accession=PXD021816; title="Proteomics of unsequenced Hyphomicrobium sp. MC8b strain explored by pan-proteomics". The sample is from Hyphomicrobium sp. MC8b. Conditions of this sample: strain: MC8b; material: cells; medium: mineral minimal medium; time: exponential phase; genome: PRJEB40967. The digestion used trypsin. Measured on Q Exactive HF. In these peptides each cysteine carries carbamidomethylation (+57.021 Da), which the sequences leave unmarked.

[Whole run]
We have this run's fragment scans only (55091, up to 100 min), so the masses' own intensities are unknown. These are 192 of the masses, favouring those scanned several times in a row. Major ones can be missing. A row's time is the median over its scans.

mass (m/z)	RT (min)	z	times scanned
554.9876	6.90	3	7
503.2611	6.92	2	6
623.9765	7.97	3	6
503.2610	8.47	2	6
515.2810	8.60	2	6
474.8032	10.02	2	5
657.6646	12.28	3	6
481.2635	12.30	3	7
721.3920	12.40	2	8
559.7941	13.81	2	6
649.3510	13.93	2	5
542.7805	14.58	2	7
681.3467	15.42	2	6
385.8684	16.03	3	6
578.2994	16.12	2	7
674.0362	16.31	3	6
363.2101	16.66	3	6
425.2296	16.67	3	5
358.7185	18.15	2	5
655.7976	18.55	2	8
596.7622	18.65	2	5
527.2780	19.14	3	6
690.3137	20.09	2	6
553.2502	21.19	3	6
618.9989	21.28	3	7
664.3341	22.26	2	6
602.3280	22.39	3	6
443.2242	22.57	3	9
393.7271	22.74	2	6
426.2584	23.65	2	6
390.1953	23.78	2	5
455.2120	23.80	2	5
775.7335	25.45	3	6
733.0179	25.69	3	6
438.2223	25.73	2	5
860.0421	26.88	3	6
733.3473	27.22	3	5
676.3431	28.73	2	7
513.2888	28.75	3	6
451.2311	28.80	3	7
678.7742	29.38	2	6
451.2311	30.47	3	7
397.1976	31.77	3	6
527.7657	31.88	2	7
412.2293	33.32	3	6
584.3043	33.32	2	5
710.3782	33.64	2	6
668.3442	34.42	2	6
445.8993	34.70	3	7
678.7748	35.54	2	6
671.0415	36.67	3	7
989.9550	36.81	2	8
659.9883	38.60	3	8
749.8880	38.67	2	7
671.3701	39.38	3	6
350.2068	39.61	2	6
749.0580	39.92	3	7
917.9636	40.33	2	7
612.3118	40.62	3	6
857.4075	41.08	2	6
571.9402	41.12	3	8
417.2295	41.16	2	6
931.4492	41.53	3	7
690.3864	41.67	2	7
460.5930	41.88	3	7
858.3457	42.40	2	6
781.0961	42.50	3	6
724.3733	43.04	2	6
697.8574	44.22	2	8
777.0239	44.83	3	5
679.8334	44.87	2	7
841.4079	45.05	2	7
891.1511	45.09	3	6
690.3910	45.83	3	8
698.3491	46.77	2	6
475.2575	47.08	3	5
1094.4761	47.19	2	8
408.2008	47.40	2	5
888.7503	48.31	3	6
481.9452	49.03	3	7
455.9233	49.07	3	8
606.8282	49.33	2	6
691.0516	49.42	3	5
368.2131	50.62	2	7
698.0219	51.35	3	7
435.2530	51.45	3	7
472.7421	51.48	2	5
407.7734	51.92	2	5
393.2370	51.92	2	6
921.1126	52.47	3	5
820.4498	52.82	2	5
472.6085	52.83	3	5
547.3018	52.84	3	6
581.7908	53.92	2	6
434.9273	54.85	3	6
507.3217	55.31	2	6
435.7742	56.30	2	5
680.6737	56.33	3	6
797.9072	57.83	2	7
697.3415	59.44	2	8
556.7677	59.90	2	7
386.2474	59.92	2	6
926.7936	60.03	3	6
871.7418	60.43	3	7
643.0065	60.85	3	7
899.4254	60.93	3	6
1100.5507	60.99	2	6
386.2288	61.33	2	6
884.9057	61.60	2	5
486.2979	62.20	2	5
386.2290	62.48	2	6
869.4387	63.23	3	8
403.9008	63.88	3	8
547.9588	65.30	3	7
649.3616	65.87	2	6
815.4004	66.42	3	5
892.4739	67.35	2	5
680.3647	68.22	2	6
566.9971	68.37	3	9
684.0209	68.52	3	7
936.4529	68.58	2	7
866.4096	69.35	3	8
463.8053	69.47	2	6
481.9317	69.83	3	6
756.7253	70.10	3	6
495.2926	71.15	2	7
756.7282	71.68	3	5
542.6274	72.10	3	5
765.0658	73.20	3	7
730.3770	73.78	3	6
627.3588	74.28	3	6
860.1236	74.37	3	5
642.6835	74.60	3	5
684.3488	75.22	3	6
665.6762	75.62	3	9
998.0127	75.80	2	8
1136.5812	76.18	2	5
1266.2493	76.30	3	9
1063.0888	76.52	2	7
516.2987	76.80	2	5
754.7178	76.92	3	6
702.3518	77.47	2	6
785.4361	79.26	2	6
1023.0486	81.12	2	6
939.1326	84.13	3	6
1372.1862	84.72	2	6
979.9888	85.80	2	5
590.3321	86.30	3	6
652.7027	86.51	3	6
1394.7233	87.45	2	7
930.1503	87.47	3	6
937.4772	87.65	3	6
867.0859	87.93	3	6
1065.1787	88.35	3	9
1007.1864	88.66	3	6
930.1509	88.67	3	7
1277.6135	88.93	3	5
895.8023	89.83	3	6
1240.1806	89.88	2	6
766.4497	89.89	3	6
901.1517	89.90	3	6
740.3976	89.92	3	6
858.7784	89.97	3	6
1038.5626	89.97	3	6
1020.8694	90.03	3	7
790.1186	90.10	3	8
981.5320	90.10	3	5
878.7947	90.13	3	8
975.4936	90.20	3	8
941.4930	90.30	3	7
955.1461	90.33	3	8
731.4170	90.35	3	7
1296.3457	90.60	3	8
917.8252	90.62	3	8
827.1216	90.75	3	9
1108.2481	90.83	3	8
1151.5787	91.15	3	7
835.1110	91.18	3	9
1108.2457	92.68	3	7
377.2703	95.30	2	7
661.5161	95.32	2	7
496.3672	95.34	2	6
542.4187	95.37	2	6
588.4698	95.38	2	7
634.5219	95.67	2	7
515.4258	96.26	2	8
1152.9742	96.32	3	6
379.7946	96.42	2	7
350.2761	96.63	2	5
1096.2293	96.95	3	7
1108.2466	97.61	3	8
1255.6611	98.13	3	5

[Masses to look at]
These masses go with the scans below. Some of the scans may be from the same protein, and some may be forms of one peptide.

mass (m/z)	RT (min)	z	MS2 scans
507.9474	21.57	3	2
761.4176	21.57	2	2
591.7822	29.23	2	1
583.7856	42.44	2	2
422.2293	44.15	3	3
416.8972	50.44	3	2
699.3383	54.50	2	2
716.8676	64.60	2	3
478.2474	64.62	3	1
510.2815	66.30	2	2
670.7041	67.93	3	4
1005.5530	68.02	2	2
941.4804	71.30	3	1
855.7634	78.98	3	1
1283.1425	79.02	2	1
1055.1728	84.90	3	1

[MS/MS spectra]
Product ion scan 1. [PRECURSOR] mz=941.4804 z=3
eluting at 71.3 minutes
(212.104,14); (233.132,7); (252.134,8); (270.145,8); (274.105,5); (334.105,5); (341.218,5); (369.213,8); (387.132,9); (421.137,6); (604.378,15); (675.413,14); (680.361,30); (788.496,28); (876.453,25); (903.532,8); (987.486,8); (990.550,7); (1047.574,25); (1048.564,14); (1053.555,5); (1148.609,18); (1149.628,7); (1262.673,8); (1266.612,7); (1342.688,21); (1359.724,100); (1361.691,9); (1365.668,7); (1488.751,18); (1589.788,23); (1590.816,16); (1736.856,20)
Suggested sequence: IASGEM[Oxidation]LPTAVFTEPNTGSDLASLKTR
Conf.: 0.99
Alternatives: none in contention
Source protein: Acyl-CoA dehydrogenase domain-containing protein (HYPDE_23628, N0B796, Hyphomicrobium denitrificans)
Fragment matches: 1359.724: y13 | 680.361: y13^2 | 788.496: y7 | 1047.574: y10 | 1589.788: y15 | 1342.688: y13-17 | 1736.856: y16 | 1148.609: y11 | 1488.751: y14 | 604.378: y5 | 675.413: y6 | 212.104: internal PN | 1262.673: y12 | 903.532: y8 | 270.145: internal PTA | 987.486: b10 | 252.134: internal PTA-18 | 369.213: internal PTAV | 990.550: y9 | 421.137: internal SGEM[Oxidation] | 334.105: internal GEM[Oxidation] | 274.105: internal SGE

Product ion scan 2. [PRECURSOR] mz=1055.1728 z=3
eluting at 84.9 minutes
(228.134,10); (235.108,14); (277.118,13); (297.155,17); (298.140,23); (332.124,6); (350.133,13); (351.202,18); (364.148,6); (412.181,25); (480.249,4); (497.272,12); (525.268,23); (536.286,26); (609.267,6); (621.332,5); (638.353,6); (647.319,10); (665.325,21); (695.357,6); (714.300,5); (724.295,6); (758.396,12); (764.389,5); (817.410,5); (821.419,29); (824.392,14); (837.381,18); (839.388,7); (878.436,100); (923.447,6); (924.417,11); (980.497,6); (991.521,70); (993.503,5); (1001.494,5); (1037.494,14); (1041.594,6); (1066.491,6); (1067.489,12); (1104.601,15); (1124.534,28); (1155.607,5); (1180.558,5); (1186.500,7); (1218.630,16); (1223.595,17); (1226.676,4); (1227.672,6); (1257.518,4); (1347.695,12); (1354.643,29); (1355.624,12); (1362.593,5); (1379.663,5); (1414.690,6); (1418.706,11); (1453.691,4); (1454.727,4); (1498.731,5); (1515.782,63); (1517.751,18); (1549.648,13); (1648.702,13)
Suggested sequence: GMKEYDISFDN[Deamidated]FEVPAVNLLGGVEGQGFK at M+2
Conf.: 0.70
Alternatives: GMKEYDISFDNFEVPAVNLLGGVEGQGFK at M+3 [0.15]
A deamidated peptide is hard to tell from a heavier isotope of the unmodified one.
Source protein: Acyl-CoA dehydrogenase domain-containing protein (HYPDE_23628, N0B796, Hyphomicrobium denitrificans)
Fragment matches, assuming the first: 878.436: y9 | 991.521: y10 | 821.419: y8 | 536.286: y5 | 665.325: y6 | 837.381: b7 | 351.202: y3 | 1218.630: y12 | 1104.601: y11 | 235.108: internal SF | 1037.494: y20-17^2 | 277.118: internal FE | 350.133: internal SFD | 924.417: b8 | 647.319: y6-18 | 228.134: internal NL | 1186.500: b10 | 609.267: b5 | 724.295: b6 | 332.124: internal SFD-18 | 1414.690: y26-17^2 | 764.389: y7

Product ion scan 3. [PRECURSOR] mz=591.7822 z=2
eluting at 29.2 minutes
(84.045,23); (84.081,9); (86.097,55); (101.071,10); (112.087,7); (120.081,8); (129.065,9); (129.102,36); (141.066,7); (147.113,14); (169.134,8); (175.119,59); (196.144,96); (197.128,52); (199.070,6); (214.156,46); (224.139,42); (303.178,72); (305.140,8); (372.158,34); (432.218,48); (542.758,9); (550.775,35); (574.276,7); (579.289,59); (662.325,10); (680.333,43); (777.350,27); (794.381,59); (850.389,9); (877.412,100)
Suggested sequence: QLM[Oxidation]NTFEGAR
Conf.: 0.99
Alternatives: none in contention
Source protein: Acyl-CoA dehydrogenase domain-containing protein (HYPDE_23628, N0B796, Hyphomicrobium denitrificans)
Fragment matches: 877.412: y8-64 | 303.178: y3 | 175.119: y1 | 794.381: y7 | 579.289: y5 | 86.097: imm. L/I | 432.218: y4 | 214.156: a2 | 680.333: y6 | 224.139: b2-18 | 372.158: b3-17 | 777.350: y7-17 | 84.045: imm. E-18 | 662.325: y6-18 | 101.071: a1 | 129.065: internal GA | 120.081: imm. F | 112.087: imm. R-17

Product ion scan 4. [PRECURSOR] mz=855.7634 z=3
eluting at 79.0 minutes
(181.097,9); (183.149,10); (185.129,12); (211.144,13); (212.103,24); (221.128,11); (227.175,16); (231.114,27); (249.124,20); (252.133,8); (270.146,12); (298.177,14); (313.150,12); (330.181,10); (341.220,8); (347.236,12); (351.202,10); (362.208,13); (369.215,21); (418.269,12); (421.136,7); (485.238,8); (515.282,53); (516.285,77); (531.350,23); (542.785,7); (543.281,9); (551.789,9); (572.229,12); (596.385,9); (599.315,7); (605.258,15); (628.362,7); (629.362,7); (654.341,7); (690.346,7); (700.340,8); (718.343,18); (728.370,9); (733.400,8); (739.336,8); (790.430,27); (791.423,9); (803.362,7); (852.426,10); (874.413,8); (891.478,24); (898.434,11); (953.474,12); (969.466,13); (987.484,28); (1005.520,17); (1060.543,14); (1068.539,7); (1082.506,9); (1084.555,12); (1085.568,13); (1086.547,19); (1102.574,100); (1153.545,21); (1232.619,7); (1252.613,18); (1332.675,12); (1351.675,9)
Compared with scan 1, the neutral mass is about 257.15 Da lighter. The peaks in common include scan 1's b10. Moved by the same mass: that scan's y5 to 347.236 (y3 here), y6 to 418.269 (y4 here), y7 to 531.350 (y5 here), y9 to 733.400 (y7 here), y10 to 790.430 (y8 here).
Suggested sequence: IASGEM[Oxidation]LPTAVFTEPNTGSDLASLK
Conf.: 0.99
Alternatives: none in contention
Source protein: Acyl-CoA dehydrogenase domain-containing protein (HYPDE_23628, N0B796, Hyphomicrobium denitrificans)
Fragment matches: 1102.574: y11 | 516.285: internal PTAVF | 987.484: b10 | 790.430: y8 | 231.114: internal FT-18 | 212.103: internal PN | 891.478: y9 | 531.350: y5 | 369.215: internal PTAV | 249.124: internal FT | 1086.547: b11 | 718.343: b7 | 1005.520: y10 | 605.258: b6 | 211.144: internal LP | 969.466: b10-18 | 1332.675: y13 | 270.146: internal PTA | 1084.555: y11-18 | 313.150: internal PNT | 347.236: y3 | 185.129: b2 | 418.269: y4 | 572.229: internal PNTGSD | 221.128: internal FT-28 | 898.434: b9-18 | 183.149: internal LP-28 | 551.789: y11^2 | 543.281: y11-17^2 | 252.133: internal PTA-18 | 733.400: y7 | 700.340: b7-18 | 629.362: y6-17 | 654.341: b7-64 | 1068.539: b11-18 | 542.785: y11-18^2 | 690.346: a7 | 421.136: internal SGEM[Oxidation] | 628.362: y6-18

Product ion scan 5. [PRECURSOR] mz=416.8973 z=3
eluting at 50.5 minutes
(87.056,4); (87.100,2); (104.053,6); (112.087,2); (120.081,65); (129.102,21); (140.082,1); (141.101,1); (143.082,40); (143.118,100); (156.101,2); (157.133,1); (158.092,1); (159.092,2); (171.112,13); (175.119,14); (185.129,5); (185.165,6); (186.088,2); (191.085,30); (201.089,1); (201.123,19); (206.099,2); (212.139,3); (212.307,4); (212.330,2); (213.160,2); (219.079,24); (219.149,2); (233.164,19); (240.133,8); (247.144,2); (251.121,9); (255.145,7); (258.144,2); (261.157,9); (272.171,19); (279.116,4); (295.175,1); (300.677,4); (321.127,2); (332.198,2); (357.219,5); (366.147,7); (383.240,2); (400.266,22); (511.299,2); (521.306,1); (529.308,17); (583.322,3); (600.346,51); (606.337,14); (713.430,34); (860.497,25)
Suggested sequence: GLSMFLAEKPR
Conf.: 0.50
Alternatives: GLSMFIAEKPR [0.50]
Leucine and isoleucine cannot be told apart here.
Source protein: Acyl-CoA dehydrogenase domain-containing protein (HYPDE_23628, N0B796, Hyphomicrobium denitrificans)
Fragment matches, assuming the first: 143.118: a2 | 120.081: imm. F | 600.346: y5 | 713.430: y6 | 191.085: internal SM-28 | 860.497: y7 | 219.079: internal SM | 400.266: y3 | 233.164: internal FL-28 | 272.171: y2 | 201.123: internal LS | 529.308: y4 | 175.119: y1 | 171.112: b2 | 261.157: internal FL | 251.121: internal MF-28 | 240.133: b3-18 | 366.147: internal SMF | 255.145: y2-17 | 104.053: imm. M | 357.219: y6^2 | 185.129: internal LA | 279.116: internal MF | 300.677: y5^2 | 583.322: y5-17 | 383.240: y3-17 | 332.198: internal FLA | 112.087: imm. R-17 | 258.144: b3 | 511.299: y4-18 | 158.092: y1-17 | 157.133: internal LA-28 | 201.089: internal AE

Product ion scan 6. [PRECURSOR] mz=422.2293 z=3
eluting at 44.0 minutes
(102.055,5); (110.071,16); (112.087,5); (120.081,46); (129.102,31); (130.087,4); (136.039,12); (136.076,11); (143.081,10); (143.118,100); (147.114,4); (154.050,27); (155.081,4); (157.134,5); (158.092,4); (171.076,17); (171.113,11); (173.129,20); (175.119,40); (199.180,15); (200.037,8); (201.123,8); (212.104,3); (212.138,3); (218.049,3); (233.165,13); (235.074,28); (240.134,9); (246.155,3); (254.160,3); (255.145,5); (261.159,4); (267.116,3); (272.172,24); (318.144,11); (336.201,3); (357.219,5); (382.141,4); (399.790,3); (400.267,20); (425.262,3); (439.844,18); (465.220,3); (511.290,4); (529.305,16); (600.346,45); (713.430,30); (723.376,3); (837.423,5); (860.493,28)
Suggested sequence: GLSM[Oxidation]FLAEKPR
Conf.: 0.50
Alternatives: GLSM[Oxidation]FIAEKPR [0.50]
Leucine and isoleucine cannot be told apart here.
Source protein: Acyl-CoA dehydrogenase domain-containing protein (HYPDE_23628, N0B796, Hyphomicrobium denitrificans)
Fragment matches, assuming the first: 143.118: a2 | 120.081: imm. F | 600.346: y5 | 175.119: y1 | 713.430: y6 | 860.493: y7 | 235.074: internal SM[Oxidation] | 272.172: y2 | 400.267: y3 | 173.129: internal LS-28 | 529.305: y4 | 233.165: internal FL-28 | 171.113: b2 | 240.134: b3-18 | 201.123: internal LS | 255.145: y2-17 | 112.087: imm. R-17 | 102.055: imm. E | 357.219: y6^2 | 158.092: y1-17 | 382.141: internal SM[Oxidation]F | 261.159: internal FL | 254.160: y2-18

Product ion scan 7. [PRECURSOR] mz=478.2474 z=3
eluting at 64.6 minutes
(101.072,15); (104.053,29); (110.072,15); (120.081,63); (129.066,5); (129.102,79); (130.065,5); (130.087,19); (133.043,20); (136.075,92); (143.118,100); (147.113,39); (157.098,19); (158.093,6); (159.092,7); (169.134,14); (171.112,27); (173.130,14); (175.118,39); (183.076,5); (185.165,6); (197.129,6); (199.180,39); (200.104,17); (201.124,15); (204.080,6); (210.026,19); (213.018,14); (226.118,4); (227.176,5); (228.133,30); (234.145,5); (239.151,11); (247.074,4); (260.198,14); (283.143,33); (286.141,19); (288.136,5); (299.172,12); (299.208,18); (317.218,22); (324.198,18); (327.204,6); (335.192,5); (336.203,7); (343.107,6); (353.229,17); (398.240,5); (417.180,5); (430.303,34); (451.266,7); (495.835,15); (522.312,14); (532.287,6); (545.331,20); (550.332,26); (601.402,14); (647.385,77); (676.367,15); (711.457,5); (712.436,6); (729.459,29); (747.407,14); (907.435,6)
Suggested sequence: AVGVAQCAMDLGLK
Conf.: 0.99
Alternatives: none in contention
Source protein: Acyl-CoA dehydrogenase domain-containing protein (HYPDE_23628, N0B796, Hyphomicrobium denitrificans)
Fragment matches: 143.118: a2 | 129.102: y1-18 | 147.113: y1 | 430.303: y4 | 228.133: b3 | 104.053: imm. M | 171.112: b2 | 317.218: y3 | 545.331: y5 | 133.043: imm. C(cam) | 130.087: y1-17 | 286.141: internal DLG | 299.208: y3-18 | 101.072: imm. Q | 676.367: y6 | 260.198: y2 | 747.407: y7 | 299.172: internal VAQ | 327.204: b4 | 907.435: y8 | 417.180: internal MDLG | 398.240: b5

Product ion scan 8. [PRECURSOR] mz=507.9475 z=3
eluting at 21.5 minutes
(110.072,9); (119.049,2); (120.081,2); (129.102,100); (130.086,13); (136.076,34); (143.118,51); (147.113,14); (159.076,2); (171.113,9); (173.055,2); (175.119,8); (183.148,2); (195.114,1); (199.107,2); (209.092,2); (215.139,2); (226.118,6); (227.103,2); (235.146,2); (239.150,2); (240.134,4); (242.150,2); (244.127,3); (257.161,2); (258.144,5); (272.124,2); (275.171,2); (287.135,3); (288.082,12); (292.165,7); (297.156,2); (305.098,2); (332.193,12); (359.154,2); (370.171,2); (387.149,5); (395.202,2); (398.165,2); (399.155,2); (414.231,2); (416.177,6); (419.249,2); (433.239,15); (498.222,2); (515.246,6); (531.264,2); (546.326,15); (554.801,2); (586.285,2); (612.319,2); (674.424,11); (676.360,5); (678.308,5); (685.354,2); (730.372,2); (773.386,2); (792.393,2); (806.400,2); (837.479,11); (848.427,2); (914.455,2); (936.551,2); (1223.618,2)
Suggested sequence: AVKDGDVYKITGQK
Conf.: 0.99
Alternatives: none in contention
Source protein: Acyl-CoA dehydrogenase domain-containing protein (HYPDE_23628, N0B796, Hyphomicrobium denitrificans)
Fragment matches: 129.102: y1-18 | 143.118: a2 | 136.076: imm. Y | 546.326: y5 | 433.239: y4 | 147.113: y1 | 130.086: y1-17 | 288.082: internal DGD | 332.193: y3 | 674.424: y6 | 837.479: y7 | 171.113: b2 | 292.165: internal YK | 416.177: internal KDGD | 258.144: y2-17 | 676.360: y12^2 | 387.149: internal DGDV | 287.135: internal TGQ | 244.127: internal KD | 257.161: y2-18 | 159.076: internal TG | 586.285: b6 | 215.139: internal IT | 612.319: y11^2 | 173.055: internal DG | 936.551: y8 | 848.427: b8 | 275.171: y2 | 685.354: b7 | 272.124: internal GDV | 1223.618: y11 | 554.801: y10^2 | 419.249: y7^2 | 199.107: b4-17^2 | 414.231: b4

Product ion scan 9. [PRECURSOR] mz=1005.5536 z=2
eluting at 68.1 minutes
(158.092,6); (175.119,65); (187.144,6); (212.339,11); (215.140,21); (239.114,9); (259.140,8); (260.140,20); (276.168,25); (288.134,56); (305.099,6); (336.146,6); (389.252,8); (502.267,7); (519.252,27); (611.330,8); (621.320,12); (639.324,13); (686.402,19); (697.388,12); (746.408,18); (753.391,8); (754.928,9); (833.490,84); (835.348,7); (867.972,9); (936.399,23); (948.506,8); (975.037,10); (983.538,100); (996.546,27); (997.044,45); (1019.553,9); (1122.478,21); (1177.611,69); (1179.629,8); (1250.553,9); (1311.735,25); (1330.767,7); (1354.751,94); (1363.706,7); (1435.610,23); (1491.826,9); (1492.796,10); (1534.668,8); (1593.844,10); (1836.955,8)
Suggested sequence: TWITHPVRADIMTVLTR
Conf.: 0.99
Alternatives: none in contention
Source protein: Acyl-CoA dehydrogenase domain-containing protein (HYPDE_23628, N0B796, Hyphomicrobium denitrificans)
Fragment matches: 1354.751: y12-17 | 833.490: y7 | 1177.611: b10 | 175.119: y1 | 288.134: b2 | 997.044: p-17^2 | 996.546: p-18^2 | 276.168: y2 | 215.140: internal IT | 260.140: a2 | 746.408: y13-17^2 | 639.324: b5 | 621.320: b5-18 | 754.928: y13^2 | 1491.826: y13-17 | 239.114: internal TH | 867.972: b15^2 | 1019.553: y9 | 259.140: y2-17 | 753.391: b13-17^2 | 611.330: a5 | 389.252: y3 | 502.267: b4 | 187.144: internal IT-28 | 158.092: y1-17

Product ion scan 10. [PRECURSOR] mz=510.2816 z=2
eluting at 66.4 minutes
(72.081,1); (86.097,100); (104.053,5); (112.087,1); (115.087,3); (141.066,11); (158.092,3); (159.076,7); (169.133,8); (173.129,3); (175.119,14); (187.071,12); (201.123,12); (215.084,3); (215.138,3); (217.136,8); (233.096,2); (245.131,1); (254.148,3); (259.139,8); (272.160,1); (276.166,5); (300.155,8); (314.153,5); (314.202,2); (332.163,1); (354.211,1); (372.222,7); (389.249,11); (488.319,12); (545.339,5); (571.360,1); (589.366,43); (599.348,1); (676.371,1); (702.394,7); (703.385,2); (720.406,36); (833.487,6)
Compared with scan 9, this peptide measures about 990.54 Da lighter. Recurring here: that scan's y1, y2, y3 and y7. Shifted by that mass: that scan's b10 to 187.071 (b2 here).
Suggested sequence: ADIMTVLTR
Conf.: 0.99
Alternatives: none in contention
Source protein: Acyl-CoA dehydrogenase domain-containing protein (HYPDE_23628, N0B796, Hyphomicrobium denitrificans)
Fragment matches: 86.097: imm. L/I | 589.366: y5 | 720.406: y6 | 175.119: y1 | 488.319: y4 | 187.071: b2 | 201.123: internal TV | 389.249: y3 | 217.136: internal IM-28 | 259.139: y2-17 | 300.155: b3 | 702.394: y6-18 | 372.222: y3-17 | 159.076: a2 | 833.487: y7 | 276.166: y2 | 314.153: internal MTV-18 | 104.053: imm. M | 215.138: internal LT | 158.092: y1-17 | 173.129: internal TV-28 | 215.084: internal MT-18 | 703.385: y6-17 | 233.096: internal MT | 272.160: a3 | 332.163: internal MTV | 245.131: internal IM | 112.087: imm. R-17 | 72.081: imm. V | 571.360: y5-18

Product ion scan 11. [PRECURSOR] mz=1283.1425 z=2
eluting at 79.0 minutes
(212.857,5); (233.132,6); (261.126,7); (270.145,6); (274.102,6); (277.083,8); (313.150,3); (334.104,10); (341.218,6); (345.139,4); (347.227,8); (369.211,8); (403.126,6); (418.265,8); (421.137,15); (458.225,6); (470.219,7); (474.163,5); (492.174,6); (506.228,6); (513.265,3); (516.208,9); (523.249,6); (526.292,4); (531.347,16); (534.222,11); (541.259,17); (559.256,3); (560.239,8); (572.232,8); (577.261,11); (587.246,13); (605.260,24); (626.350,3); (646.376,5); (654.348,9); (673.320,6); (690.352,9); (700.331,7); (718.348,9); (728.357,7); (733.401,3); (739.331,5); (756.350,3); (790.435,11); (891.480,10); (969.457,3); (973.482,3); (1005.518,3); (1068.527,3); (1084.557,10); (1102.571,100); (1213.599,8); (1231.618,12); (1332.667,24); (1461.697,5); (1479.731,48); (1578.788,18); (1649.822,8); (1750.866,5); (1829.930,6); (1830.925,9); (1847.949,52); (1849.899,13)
Same neutral mass as scan 4, at another charge and at about the same time. Recurring here: scan 4's y4, y5, y7, y8, y9, y10, y11 and y13.
Suggested sequence: IASGEM[Oxidation]LPTAVFTEPNTGSDLASLK
Conf.: 0.99
Alternatives: none in contention
Source protein: Acyl-CoA dehydrogenase domain-containing protein (HYPDE_23628, N0B796, Hyphomicrobium denitrificans)
Fragment matches: 1102.571: y11 | 1847.949: y18 | 1479.731: y14 | 605.260: b6 | 1332.667: y13 | 1578.788: y15 | 541.259: b6-64 | 531.347: y5 | 421.137: internal SGEM[Oxidation] | 587.246: b6-18 | 1231.618: y12 | 577.261: a6 | 790.435: y8 | 891.480: y9 | 1084.557: y11-18 | 334.104: internal GEM[Oxidation] | 654.348: b7-64 | 690.352: a7 | 1830.925: y18-17 | 718.348: b7 | 277.083: internal EM[Oxidation] | 347.227: y3 | 369.211: internal PTAV | 418.265: y4 | 1649.822: y16 | 1213.599: y12-18 | 572.232: internal PNTGSD | 700.331: b7-18 | 261.126: internal M[Oxidation]L | 270.145: internal PTA | 1829.930: y18-18 | 458.225: b5 | 274.102: internal SGE | 233.132: internal M[Oxidation]L-28 | 646.376: y6 | 1461.697: y14-18 | 1750.866: y17 | 345.139: internal ASGE | 1005.518: y10 | 733.401: y7 | 313.150: internal PNT | 969.457: b10-18 | 1068.527: b11-18

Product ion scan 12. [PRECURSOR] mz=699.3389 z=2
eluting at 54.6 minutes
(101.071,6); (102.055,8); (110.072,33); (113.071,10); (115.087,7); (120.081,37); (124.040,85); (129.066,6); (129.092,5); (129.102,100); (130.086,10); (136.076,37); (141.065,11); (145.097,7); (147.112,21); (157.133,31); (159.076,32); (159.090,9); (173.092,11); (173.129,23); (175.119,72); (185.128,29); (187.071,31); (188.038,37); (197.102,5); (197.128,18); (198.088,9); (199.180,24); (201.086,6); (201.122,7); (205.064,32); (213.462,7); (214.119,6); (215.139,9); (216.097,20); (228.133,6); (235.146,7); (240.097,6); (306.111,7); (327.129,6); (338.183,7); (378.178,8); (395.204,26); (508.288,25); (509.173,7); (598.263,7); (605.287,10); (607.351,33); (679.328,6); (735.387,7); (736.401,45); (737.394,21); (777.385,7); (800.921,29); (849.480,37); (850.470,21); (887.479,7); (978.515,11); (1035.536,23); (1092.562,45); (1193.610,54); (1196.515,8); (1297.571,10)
Suggested sequence: GM[Oxidation]TGGEIEVLGYR
Conf.: 0.99
Alternatives: none in contention
Source protein: Acyl-CoA dehydrogenase domain-containing protein (HYPDE_23628, N0B796, Hyphomicrobium denitrificans)
Fragment matches: 175.119: y1 | 1193.610: y11 | 1092.562: y10 | 736.401: y6 | 136.076: imm. Y | 849.480: y7 | 607.351: y5 | 205.064: b2 | 395.204: y3 | 508.288: y4 | 1035.536: y9 | 216.097: internal TGG | 978.515: y8 | 141.065: b2-64 | 198.088: internal TGG-18 | 378.178: y3-17 | 102.055: imm. E | 306.111: b3 | 338.183: y2

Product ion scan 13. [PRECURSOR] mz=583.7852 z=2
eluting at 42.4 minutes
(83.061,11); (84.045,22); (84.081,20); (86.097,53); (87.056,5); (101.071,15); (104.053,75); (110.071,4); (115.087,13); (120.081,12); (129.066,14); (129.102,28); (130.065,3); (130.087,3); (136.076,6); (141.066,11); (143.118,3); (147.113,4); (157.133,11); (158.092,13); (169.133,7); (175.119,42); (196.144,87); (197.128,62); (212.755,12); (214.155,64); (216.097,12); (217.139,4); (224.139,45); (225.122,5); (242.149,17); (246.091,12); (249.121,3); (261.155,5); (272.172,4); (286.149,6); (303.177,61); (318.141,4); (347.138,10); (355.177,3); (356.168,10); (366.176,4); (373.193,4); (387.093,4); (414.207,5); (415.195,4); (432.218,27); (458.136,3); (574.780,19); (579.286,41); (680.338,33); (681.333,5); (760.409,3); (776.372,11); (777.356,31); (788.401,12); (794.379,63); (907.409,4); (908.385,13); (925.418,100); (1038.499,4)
Against scan 3, this peptide measures about 15.99 Da lighter. Shared peaks include that scan's y1, y3, y4, y5, y6 and y7.
Suggested sequence: QLMNTFEGAR
Conf.: 0.99
Alternatives: none in contention
Source protein: Acyl-CoA dehydrogenase domain-containing protein (HYPDE_23628, N0B796, Hyphomicrobium denitrificans)
Fragment matches: 925.418: y8 | 104.053: imm. M | 214.155: a2 | 794.379: y7 | 303.177: y3 | 86.097: imm. L/I | 224.139: b2-18 | 175.119: y1 | 579.286: y5 | 680.338: y6 | 777.356: y7-17 | 432.218: y4 | 84.045: imm. E-18 | 574.780: p-18^2 | 242.149: b2 | 101.071: a1 | 129.066: internal GA | 158.092: y1-17 | 908.385: y8-17 | 120.081: imm. F | 246.091: internal MN | 216.097: internal NT | 776.372: y7-18 | 347.138: internal MNT | 286.149: y3-17 | 414.207: y4-18 | 87.056: imm. N | 225.122: b2-17 | 373.193: b3 | 415.195: y4-17 | 907.409: y8-18 | 1038.499: y9 | 355.177: b3-18 | 249.121: internal TF

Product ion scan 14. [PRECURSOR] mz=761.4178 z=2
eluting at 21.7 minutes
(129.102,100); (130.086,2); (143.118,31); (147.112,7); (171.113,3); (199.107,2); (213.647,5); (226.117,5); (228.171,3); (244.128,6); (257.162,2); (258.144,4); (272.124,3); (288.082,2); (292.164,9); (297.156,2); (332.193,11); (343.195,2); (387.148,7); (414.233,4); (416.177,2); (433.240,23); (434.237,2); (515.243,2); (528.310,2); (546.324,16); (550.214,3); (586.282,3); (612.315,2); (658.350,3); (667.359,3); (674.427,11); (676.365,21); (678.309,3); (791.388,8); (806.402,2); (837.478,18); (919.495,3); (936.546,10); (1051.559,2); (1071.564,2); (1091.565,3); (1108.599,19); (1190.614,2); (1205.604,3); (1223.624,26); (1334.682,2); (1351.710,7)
The same neutral mass as scan 8, in a different charge state and at about the same time. The peaks in common include that scan's y4, y5, y6, y7, y8, y11, y11^2 and y12^2.
Suggested sequence: AVKDGDVYKITGQK
Conf.: 0.99
Alternatives: none in contention
Source protein: Acyl-CoA dehydrogenase domain-containing protein (HYPDE_23628, N0B796, Hyphomicrobium denitrificans)
Fragment matches: 129.102: y1-18 | 143.118: a2 | 1223.624: y11 | 433.240: y4 | 676.365: y12^2 | 1108.599: y10 | 837.478: y7 | 546.324: y5 | 332.193: y3 | 674.427: y6 | 936.546: y8 | 292.164: internal YK | 1351.710: y12 | 147.112: y1 | 387.148: internal DGDV | 244.128: internal KD | 414.233: b4 | 258.144: y2-17 | 1205.604: y11-18 | 228.171: internal VK | 586.282: b6 | 171.113: b2 | 272.124: internal GDV | 667.359: y12-18^2 | 1091.565: y10-17 | 416.177: internal KDGD | 1334.682: y12-17 | 257.162: y2-18 | 343.195: internal VKD | 528.310: y5-18 | 130.086: y1-17 | 1051.559: y9 | 1071.564: b10-18 | 288.082: internal DGD | 612.315: y11^2

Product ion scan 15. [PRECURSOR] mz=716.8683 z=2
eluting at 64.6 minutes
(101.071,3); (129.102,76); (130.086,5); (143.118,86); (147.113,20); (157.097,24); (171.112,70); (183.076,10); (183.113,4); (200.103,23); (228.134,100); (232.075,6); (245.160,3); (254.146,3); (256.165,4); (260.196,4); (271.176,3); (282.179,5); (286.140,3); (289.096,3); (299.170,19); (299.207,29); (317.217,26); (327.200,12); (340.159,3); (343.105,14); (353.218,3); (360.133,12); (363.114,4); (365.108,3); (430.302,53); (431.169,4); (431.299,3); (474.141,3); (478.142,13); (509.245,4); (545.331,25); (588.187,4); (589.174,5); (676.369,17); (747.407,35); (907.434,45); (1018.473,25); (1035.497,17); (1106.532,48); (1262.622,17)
Same neutral mass as scan 7, at another charge and at about the same time. The peaks in common include scan 7's y1, y2, y3, y4, y5, y6, y7 and y8.
Suggested sequence: AVGVAQCAMDLGLK
Conf.: 0.99
Alternatives: none in contention
Source protein: Acyl-CoA dehydrogenase domain-containing protein (HYPDE_23628, N0B796, Hyphomicrobium denitrificans)
Fragment matches: 228.134: b3 | 143.118: a2 | 129.102: y1-18 | 171.112: b2 | 430.302: y4 | 1106.532: y10 | 907.434: y8 | 747.407: y7 | 299.207: y3-18 | 317.217: y3 | 1018.473: y9-17 | 545.331: y5 | 157.097: internal VG | 200.103: internal AQ | 147.113: y1 | 299.170: internal VAQ | 1262.622: y12 | 1035.497: y9 | 676.369: y6 | 478.142: internal CAMD | 327.200: b4 | 360.133: internal AQC | 232.075: internal CA | 130.086: y1-17 | 509.245: y9-18^2 | 260.196: y2 | 431.169: internal AQCA | 363.114: internal CAM | 256.165: internal VGV | 289.096: internal QC | 101.071: imm. Q | 286.140: internal DLG

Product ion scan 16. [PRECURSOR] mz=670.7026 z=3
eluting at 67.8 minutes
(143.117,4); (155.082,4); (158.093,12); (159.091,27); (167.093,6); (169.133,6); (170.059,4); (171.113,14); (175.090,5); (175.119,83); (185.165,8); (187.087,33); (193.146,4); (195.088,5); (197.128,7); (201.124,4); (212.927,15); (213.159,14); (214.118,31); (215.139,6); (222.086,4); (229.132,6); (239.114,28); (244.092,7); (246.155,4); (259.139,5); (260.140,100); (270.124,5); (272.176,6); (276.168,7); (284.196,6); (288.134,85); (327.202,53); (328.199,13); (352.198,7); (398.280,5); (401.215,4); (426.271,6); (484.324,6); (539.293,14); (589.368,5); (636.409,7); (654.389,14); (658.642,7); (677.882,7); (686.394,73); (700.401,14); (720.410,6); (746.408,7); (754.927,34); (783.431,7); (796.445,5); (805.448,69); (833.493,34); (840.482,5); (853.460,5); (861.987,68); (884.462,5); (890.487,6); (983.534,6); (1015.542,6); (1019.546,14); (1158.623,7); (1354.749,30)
Same neutral mass as scan 9, in a different charge state and at about the same time. Recurring here: scan 9's b2, y1, y2, y7, y9 and y13^2.
Suggested sequence: TWITHPVRADIMTVLTR
Conf.: 0.99
Alternatives: none in contention
Source protein: Acyl-CoA dehydrogenase domain-containing protein (HYPDE_23628, N0B796, Hyphomicrobium denitrificans)
Fragment matches: 260.140: a2 | 288.134: b2 | 175.119: y1 | 686.394: y12^2 | 805.448: y14^2 | 861.987: y15^2 | 754.927: y13^2 | 833.493: y7 | 1354.749: y12-17 | 239.114: internal TH | 159.091: imm. W | 213.159: internal VL | 539.293: internal PVRAD | 1019.546: y9 | 158.093: y1-17 | 185.165: internal VL-28 | 352.198: y6-17^2 | 1158.623: y10-17 | 677.882: y12-17^2 | 276.168: y2 | 746.408: y13-17^2 | 197.128: internal PV | 169.133: internal PV-28 | 720.410: y6 | 215.139: internal IT | 259.139: y2-17 | 589.368: y5 | 796.445: y14-18^2 | 270.124: b2-18 | 401.215: b3 | 201.124: internal TV

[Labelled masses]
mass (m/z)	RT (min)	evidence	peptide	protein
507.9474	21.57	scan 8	AVKDGDVYKITGQK	Acyl-CoA dehydrogenase domain-containing protein (N0B796)
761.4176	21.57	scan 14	AVKDGDVYKITGQK	Acyl-CoA dehydrogenase domain-containing protein (N0B796)
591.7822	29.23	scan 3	QLM[Oxidation]NTFEGAR	Acyl-CoA dehydrogenase domain-containing protein (N0B796)
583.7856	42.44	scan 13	QLMNTFEGAR	Acyl-CoA dehydrogenase domain-containing protein (N0B796)
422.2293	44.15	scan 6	GLSM[Oxidation]FLAEKPR (I or L uncertain)	Acyl-CoA dehydrogenase domain-containing protein (N0B796)
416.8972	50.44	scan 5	GLSMFLAEKPR (I or L uncertain)	Acyl-CoA dehydrogenase domain-containing protein (N0B796)
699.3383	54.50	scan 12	GM[Oxidation]TGGEIEVLGYR	Acyl-CoA dehydrogenase domain-containing protein (N0B796)
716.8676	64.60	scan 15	AVGVAQCAMDLGLK	Acyl-CoA dehydrogenase domain-containing protein (N0B796)
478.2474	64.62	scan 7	AVGVAQCAMDLGLK	Acyl-CoA dehydrogenase domain-containing protein (N0B796)
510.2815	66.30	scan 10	ADIMTVLTR	Acyl-CoA dehydrogenase domain-containing protein (N0B796)
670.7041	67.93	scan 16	TWITHPVRADIMTVLTR	Acyl-CoA dehydrogenase domain-containing protein (N0B796)
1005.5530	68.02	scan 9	TWITHPVRADIMTVLTR	Acyl-CoA dehydrogenase domain-containing protein (N0B796)
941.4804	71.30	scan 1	IASGEM[Oxidation]LPTAVFTEPNTGSDLASLKTR	Acyl-CoA dehydrogenase domain-containing protein (N0B796)
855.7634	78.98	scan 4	IASGEM[Oxidation]LPTAVFTEPNTGSDLASLK	Acyl-CoA dehydrogenase domain-containing protein (N0B796)
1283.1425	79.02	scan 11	IASGEM[Oxidation]LPTAVFTEPNTGSDLASLK	Acyl-CoA dehydrogenase domain-containing protein (N0B796)
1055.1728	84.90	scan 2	GMKEYDISFDN[Deamidated]FEVPAVNLLGGVEGQGFK at M+2 (uncertain)	Acyl-CoA dehydrogenase domain-containing protein (N0B796)

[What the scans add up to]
- Scans 1, 2, 3, 4, 5, 6, 7, 8, 9, 10, 11, 12, 13, 14, 15 and 16: 10 peptides of Acyl-CoA dehydrogenase domain-containing protein (HYPDE_23628, N0B796, Hyphomicrobium denitrificans). These scans cover residues 281-338, 348-358, 369-420 and 427-440 of its 559 residues.